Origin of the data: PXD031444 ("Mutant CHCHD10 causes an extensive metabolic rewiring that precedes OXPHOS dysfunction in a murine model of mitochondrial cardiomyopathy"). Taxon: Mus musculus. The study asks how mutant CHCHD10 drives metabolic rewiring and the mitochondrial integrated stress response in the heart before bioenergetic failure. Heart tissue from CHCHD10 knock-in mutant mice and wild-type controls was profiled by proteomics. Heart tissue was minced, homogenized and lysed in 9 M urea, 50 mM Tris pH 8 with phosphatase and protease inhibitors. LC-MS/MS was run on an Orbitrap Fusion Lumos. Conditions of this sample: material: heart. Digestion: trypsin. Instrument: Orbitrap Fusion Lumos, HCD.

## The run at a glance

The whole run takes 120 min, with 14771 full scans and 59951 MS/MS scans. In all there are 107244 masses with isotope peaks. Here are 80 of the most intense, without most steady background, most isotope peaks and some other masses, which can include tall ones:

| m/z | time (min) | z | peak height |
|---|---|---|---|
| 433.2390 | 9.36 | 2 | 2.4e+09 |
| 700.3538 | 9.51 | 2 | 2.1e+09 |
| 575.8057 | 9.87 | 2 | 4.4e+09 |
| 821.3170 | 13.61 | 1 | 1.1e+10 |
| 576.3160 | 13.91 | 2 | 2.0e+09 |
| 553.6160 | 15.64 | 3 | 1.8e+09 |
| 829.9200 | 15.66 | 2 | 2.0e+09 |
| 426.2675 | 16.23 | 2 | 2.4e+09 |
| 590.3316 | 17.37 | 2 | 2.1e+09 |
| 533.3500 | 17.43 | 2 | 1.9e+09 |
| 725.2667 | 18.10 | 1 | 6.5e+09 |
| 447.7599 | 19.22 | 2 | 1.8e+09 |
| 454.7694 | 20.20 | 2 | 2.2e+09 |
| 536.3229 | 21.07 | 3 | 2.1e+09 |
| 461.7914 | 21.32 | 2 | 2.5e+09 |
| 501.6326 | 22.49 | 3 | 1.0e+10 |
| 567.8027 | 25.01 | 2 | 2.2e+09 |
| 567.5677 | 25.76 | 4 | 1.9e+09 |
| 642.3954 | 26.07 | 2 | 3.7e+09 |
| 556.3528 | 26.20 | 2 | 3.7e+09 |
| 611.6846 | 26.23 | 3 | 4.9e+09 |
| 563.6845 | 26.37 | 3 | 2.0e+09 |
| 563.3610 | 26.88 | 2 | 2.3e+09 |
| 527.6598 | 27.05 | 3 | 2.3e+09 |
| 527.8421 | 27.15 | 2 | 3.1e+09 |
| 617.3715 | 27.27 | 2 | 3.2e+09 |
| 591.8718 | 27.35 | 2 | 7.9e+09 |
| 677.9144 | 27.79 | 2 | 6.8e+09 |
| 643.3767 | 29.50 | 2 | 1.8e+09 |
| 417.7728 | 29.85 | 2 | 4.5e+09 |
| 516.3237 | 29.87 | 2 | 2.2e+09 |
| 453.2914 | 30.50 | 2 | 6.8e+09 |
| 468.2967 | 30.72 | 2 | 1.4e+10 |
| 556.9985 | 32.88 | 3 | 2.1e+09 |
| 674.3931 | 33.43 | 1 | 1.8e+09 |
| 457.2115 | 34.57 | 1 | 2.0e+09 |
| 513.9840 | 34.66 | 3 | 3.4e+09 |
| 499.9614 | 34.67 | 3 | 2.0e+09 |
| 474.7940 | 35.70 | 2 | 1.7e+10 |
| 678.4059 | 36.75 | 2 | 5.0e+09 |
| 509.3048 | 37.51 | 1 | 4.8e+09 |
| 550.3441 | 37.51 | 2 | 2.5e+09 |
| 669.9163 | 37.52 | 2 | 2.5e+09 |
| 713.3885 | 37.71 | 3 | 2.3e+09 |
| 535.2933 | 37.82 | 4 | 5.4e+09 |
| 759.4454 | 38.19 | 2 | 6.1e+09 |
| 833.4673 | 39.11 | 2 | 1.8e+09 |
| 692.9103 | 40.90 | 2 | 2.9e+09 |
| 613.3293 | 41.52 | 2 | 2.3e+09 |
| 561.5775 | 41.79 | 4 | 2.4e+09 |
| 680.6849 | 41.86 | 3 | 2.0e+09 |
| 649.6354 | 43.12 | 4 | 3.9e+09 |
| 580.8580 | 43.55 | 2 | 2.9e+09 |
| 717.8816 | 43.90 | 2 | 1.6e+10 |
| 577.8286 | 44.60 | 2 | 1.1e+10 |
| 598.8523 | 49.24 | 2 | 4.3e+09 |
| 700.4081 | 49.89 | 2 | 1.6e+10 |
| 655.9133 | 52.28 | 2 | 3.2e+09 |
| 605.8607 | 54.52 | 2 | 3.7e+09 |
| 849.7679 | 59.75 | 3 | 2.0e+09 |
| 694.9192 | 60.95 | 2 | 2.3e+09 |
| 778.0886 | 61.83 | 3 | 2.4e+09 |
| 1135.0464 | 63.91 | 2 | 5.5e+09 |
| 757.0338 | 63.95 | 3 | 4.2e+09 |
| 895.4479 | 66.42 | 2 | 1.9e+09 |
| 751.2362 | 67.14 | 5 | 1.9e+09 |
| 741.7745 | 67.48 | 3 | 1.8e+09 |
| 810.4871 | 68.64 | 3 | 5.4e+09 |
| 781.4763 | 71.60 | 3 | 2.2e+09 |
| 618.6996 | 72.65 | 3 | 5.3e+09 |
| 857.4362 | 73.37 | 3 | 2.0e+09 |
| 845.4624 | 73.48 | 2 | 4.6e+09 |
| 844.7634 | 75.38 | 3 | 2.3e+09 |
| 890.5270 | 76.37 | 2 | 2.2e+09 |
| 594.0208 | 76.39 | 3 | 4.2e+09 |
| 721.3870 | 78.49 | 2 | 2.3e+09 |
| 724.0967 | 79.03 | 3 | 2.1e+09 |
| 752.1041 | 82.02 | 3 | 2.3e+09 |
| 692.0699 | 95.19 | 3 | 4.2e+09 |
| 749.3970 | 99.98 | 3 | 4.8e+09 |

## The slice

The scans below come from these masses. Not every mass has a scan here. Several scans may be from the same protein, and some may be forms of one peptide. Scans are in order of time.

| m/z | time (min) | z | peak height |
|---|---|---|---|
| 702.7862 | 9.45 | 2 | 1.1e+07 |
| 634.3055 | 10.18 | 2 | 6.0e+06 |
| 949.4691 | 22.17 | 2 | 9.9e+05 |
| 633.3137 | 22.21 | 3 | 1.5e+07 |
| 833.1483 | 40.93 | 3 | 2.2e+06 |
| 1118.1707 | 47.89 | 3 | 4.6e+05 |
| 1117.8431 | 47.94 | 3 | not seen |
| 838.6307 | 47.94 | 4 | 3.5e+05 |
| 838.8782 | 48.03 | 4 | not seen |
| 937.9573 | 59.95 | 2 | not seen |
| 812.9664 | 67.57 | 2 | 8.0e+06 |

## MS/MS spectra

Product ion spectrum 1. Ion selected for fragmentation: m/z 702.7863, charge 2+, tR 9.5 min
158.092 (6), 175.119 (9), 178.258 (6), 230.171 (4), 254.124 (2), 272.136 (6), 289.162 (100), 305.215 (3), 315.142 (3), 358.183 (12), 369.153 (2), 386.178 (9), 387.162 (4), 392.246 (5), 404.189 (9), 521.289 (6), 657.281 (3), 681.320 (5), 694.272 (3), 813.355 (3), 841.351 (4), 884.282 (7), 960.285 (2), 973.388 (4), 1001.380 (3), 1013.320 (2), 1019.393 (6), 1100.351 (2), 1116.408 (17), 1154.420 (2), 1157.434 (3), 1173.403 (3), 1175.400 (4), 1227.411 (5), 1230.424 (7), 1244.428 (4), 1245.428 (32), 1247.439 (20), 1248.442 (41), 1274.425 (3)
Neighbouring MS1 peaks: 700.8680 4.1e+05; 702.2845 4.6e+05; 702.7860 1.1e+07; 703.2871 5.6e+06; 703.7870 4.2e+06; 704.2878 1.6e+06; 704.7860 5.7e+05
Assignments: y3 289.16, b6 1116.41, y1 175.12, y4 404.19, y4-H2O 386.18, y7 884.28, y1-NH3 158.09, b2 521.29, y3-NH3 272.14, b3 681.32, b1 392.25, b4 841.35, a5 973.39, y4-NH3 387.16, parent-NH3^2 694.27, whole tag 305.22, a4 813.36, b5 1001.38, y8 1013.32
Suggested sequence: [TMTpro]-SEC[Carbamidomethyl]C[Carbamidomethyl]C[Carbamidomethyl]DGGR
How sure: 0.99

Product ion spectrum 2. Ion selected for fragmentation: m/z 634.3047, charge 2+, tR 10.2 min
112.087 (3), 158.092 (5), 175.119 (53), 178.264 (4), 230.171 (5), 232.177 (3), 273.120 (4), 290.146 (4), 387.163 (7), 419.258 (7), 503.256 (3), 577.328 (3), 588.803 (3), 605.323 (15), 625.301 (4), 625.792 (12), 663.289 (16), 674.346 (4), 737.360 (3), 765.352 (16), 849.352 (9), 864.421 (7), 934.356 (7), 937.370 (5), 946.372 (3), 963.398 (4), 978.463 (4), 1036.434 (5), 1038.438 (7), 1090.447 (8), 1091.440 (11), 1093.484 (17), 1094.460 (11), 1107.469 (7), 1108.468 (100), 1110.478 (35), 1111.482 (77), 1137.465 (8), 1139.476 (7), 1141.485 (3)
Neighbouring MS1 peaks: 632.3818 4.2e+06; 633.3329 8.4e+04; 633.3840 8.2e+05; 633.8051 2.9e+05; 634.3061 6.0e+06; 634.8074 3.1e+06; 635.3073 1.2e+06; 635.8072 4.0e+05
Assignments: y1 175.12, b7 1093.48, b4 765.35, y5 663.29, b3 605.32, parent-NH3^2 625.79, y7 849.35, b5 864.42, b1 419.26, y3-NH3 387.16, y1-NH3 158.09, y2-NH3 273.12, parent-H2O^2 625.30, b6 978.46, y2 290.15, a4 737.36, y4 503.26, a3 577.33, Imm-R-NH3 112.09
Suggested sequence: [TMTpro]-NGEC[Carbamidomethyl]VNDR
How sure: 0.99

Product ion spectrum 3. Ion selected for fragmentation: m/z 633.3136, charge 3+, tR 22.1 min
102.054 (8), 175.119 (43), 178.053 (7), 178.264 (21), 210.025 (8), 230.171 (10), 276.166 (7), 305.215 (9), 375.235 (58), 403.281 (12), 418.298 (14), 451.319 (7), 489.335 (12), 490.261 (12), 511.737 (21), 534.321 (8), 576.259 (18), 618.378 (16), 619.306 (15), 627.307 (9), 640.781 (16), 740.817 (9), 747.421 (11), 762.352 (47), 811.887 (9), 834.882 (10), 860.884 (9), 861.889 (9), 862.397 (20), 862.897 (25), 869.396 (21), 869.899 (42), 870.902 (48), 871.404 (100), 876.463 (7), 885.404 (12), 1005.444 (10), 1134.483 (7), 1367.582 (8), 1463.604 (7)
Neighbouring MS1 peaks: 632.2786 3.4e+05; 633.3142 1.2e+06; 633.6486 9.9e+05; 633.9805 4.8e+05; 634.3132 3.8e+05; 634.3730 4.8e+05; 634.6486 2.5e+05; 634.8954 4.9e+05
Assignments: y3 375.24, b10^2 762.35, y1 175.12, y8^2 511.74, y9^2 576.26, b3 618.38, y10^2 640.78, y5 619.31, b1 418.30, y4 490.26, b2 489.34, b4 747.42, y8-NH3 1005.44, whole tag 305.22, parent-H2O^3 627.31, b11^2 811.89, y12^2 740.82, Imm-E 102.05, y9-NH3 1134.48, y2 276.17, y12-NH3 1463.60, b5 876.46
Suggested sequence: [TMTpro]-LAEEESC[Carbamidomethyl]REDVTR
How sure: 0.99

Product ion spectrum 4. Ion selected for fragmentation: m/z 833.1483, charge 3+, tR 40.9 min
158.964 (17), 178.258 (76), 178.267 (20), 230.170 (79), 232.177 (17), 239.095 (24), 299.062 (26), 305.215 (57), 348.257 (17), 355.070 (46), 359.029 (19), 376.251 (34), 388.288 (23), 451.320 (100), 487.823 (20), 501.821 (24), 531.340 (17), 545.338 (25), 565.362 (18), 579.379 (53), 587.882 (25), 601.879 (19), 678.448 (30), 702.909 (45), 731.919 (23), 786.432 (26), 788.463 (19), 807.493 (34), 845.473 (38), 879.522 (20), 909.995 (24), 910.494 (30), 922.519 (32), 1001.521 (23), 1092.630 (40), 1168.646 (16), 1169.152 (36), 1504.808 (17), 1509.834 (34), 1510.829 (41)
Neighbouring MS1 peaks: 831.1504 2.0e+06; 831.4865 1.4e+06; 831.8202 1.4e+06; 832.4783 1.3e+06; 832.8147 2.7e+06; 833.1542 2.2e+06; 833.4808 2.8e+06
Assignments: y1 451.32, whole tag 305.22, y2 579.38, b8^2 702.91, y7 1092.63, b11^2 845.47, b1 376.25, y4 807.49, y5 922.52, b12^2 isotope 910.49, y3 678.45, b5^2 545.34, b12^2 910.00, b4^2 501.82, b6^2 601.88, a1 348.26
Suggested sequence: [TMTpro]-AK[TMTpro]GHSLSDGLDEVQK[TMTpro] picked at isotope +1
How sure: 0.99

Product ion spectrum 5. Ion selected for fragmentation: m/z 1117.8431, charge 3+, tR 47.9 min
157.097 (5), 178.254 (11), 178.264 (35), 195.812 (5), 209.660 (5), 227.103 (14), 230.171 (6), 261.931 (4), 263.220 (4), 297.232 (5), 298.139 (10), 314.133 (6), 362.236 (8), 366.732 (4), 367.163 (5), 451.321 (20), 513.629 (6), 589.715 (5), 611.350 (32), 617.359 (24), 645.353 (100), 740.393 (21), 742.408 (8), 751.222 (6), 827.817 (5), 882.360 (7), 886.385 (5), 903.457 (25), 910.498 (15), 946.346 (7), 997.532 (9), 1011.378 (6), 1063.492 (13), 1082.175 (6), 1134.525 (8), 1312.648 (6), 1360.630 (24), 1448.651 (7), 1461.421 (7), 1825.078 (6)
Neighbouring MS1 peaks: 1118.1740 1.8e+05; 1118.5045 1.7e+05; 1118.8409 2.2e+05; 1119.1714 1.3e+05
Assignments: b4 645.35, y2 611.35, y4 903.46, a4 617.36, b11 1360.63, y3 740.39, y1 451.32, b7 910.50, int(PE) 227.10, y5 1063.49, int(PEA) 298.14, b8 997.53, y6 1134.53, b1 362.24, b5 742.41, int(SPE) 314.13
Suggested sequence: [TMTpro]-GGPEPPASSEM[Oxidation]DDNSLSPEAC[Carbamidomethyl]YEC[Carbamidomethyl]K[TMTpro]
How sure: 0.99

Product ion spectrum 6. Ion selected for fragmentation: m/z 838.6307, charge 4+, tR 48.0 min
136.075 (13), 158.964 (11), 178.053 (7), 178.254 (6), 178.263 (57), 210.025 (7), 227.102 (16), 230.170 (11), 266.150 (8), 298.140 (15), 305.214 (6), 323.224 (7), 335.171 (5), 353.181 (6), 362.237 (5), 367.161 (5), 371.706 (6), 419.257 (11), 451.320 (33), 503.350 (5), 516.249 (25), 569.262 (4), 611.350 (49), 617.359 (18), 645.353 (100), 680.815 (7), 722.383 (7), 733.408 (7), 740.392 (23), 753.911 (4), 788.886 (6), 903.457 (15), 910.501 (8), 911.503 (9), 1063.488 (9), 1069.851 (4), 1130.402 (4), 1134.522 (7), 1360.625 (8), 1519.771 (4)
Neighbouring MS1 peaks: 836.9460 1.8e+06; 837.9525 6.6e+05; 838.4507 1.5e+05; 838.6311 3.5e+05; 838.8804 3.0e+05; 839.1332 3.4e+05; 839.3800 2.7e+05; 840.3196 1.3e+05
Same neutral mass as scan 5, at another charge and at about the same time. The peaks in common include that scan's b4, b7, y1, y2, y3, y4, y5 and y6.
Assignments: b4 645.35, y2 611.35, y1 451.32, y3 740.39, a4 617.36, int(PE) 227.10, y4 903.46, int(PEA) 298.14, Imm-Y 136.08, b2 419.26, b7 isotope 911.50, y5 1063.49, b7 910.50, int(PPA) 266.15, y3-H2O 722.38, y8^2 680.82, y6 1134.52, int(PPAS) 353.18, whole tag 305.21, b1 362.24
Suggested sequence: [TMTpro]-GGPEPPASSEM[Oxidation]DDNSLSPEAC[Carbamidomethyl]YEC[Carbamidomethyl]K[TMTpro]
How sure: 0.99

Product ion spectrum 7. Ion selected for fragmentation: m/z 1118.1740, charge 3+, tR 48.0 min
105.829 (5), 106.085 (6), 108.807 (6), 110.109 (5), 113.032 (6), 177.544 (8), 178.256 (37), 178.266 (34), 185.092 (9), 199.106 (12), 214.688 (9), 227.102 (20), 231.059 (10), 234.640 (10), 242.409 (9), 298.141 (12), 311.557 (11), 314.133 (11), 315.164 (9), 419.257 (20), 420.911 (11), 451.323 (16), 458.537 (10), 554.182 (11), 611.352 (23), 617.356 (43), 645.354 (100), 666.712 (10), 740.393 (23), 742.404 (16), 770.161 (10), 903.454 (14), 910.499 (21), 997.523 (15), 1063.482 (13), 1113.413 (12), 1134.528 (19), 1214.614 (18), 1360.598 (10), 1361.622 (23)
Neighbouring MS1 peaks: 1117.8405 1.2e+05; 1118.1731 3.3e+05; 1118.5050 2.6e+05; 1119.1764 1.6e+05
Assignments: b4 645.35, a4 617.36, y3 740.39, y2 611.35, b7 910.50, b2 419.26, int(PE) 227.10, y6 1134.53, b5 742.40, y1 451.32, b8 997.52, y4 903.45, y5 1063.48, int(PEA) 298.14, int(PE-CO) 199.11, int(SPE) 314.13, y8 1360.60, int(DD) 231.06, int(SP) 185.09, int(NSL) 315.16
Suggested sequence: [TMTpro]-GGPEPPASSEM[Oxidation]DDNSLSPEAC[Carbamidomethyl]YEC[Carbamidomethyl]K[TMTpro] picked at isotope +1
How sure: 0.95

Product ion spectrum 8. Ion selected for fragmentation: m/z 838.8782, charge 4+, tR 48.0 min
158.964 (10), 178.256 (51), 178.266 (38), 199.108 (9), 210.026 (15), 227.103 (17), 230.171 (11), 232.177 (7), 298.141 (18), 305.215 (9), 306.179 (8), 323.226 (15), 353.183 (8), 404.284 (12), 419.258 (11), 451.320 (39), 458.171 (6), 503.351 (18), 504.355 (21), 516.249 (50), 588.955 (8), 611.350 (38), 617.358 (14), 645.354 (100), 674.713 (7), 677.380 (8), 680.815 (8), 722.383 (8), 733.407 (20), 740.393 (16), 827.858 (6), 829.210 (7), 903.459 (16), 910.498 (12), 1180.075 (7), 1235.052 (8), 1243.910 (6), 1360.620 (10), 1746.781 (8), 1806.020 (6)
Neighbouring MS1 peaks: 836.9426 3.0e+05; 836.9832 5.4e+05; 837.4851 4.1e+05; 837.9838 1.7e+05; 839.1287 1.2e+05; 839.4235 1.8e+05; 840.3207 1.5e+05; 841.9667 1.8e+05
Assignments: b4 645.35, y1 451.32, y2 611.35, int(PEA) 298.14, y3 740.39, y4 903.46, a4 617.36, b7 910.50, b2 419.26, whole tag 305.22, int(PPAS) 353.18, y8^2 680.82, y3-H2O 722.38, y2^2 306.18, int(PEAC[Carbamidomethyl]) 458.17
Suggested sequence: [TMTpro]-GGPEPPASSEM[Oxidation]DDNSLSPEAC[Carbamidomethyl]YEC[Carbamidomethyl]K[TMTpro] picked at isotope +1
How sure: 0.45
Close rivals: [TMTpro]-GGPEPPASSEM[Oxidation]DDN[Deamidated]SLSPEAC[Carbamidomethyl]YEC[Carbamidomethyl]K[TMTpro], probability 0.45
The 1 Da shift has two readings: isotope or deamidation.

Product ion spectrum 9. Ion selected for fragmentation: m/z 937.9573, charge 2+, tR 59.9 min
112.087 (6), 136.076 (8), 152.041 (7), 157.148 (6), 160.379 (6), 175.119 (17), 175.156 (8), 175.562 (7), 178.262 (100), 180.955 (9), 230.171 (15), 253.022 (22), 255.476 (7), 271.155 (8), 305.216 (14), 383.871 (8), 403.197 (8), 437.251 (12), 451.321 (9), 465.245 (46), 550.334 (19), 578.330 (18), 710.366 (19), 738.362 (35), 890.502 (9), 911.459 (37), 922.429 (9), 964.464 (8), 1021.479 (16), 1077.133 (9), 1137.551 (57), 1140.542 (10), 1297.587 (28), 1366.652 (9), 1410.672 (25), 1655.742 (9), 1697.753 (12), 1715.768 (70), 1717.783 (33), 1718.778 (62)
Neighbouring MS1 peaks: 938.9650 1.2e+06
Assignments: y11 1137.55, b1 465.25, y9 911.46, b3 738.36, y12 1297.59, y13 1410.67, a2 550.33, a3 710.37, b2 578.33, y1 175.12, b6 1021.48, whole tag 305.22, a1 437.25, b5 964.46, y4-NH3 403.20, Imm-R-NH3 112.09
Suggested sequence: [TMTpro]-C[Carbamidomethyl]LC[Carbamidomethyl]PEGFSLSSTGR
How sure: 0.90

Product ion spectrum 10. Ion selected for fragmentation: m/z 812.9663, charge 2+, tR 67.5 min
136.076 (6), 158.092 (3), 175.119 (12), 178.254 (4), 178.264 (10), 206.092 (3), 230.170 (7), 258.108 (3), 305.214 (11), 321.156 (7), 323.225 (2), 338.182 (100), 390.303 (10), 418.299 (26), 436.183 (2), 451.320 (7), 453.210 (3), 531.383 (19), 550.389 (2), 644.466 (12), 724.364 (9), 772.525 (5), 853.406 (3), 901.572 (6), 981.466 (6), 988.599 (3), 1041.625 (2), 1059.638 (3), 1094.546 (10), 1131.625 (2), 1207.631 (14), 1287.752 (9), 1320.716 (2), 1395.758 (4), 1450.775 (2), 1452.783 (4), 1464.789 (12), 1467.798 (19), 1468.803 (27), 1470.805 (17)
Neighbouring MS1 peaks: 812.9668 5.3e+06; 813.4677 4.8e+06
Assignments: y2 338.18, b1 418.30, b2 531.38, y10 1207.63, b3 644.47, y1 175.12, whole tag 305.21, a1 390.30, y9 1094.55, b9 1287.75, y6 724.36, y2-NH3 321.16, Imm-Y 136.08, b5 901.57, y8 981.47, b4 772.53, b6 988.60, b7 1059.64, y1-NH3 158.09, y7 853.41, int(QE) 258.11, y3 453.21, b7-H2O 1041.63, y3-NH3 436.18
Suggested sequence: [TMTpro]-IIIQESALDYR
How sure: 0.99

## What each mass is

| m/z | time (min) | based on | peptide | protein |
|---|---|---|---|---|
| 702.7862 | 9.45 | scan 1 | [TMTpro]-SEC[Carbamidomethyl]C[Carbamidomethyl]C[Carbamidomethyl]DGGR | Fbn1 (or a close relative) |
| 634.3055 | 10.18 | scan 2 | [TMTpro]-NGEC[Carbamidomethyl]VNDR | Fbn1 |
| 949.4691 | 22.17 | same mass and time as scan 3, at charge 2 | [TMTpro]-LAEEESC[Carbamidomethyl]REDVTR | Glg1 |
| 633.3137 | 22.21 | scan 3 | [TMTpro]-LAEEESC[Carbamidomethyl]REDVTR | Glg1 |
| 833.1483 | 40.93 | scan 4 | [TMTpro]-AK[TMTpro]GHSLSDGLDEVQK[TMTpro] picked at isotope +1 | Mtx2 |
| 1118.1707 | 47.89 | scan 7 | [TMTpro]-GGPEPPASSEM[Oxidation]DDNSLSPEAC[Carbamidomethyl]YEC[Carbamidomethyl]K[TMTpro] picked at isotope +1 | Fbn1 |
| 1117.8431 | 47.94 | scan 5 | [TMTpro]-GGPEPPASSEM[Oxidation]DDNSLSPEAC[Carbamidomethyl]YEC[Carbamidomethyl]K[TMTpro] | Fbn1 |
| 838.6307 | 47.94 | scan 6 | [TMTpro]-GGPEPPASSEM[Oxidation]DDNSLSPEAC[Carbamidomethyl]YEC[Carbamidomethyl]K[TMTpro] | Fbn1 |
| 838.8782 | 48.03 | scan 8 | [TMTpro]-GGPEPPASSEM[Oxidation]DDNSLSPEAC[Carbamidomethyl]YEC[Carbamidomethyl]K[TMTpro] picked at isotope +1 (uncertain) | Fbn1 |
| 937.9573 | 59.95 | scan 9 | [TMTpro]-C[Carbamidomethyl]LC[Carbamidomethyl]PEGFSLSSTGR | Fbn1 |
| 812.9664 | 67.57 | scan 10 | [TMTpro]-IIIQESALDYR | Glg1 |

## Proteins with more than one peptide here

- Scans 1, 2, 5, 6, 7, 8 and 9: 4 peptides of Fibrillin-1 (Fbn1, Q61554). These scans cover residues 2040-2053, 2363-2371, 2417-2424 and 2697-2721 of its 2873 residues. 1 of the peptides could also come from a close relative.
- Scans 3 and 10: 2 peptides of Golgi apparatus protein 1 (Glg1, Q61543). These scans cover residues 108-120 and 986-996 of its 1175 residues.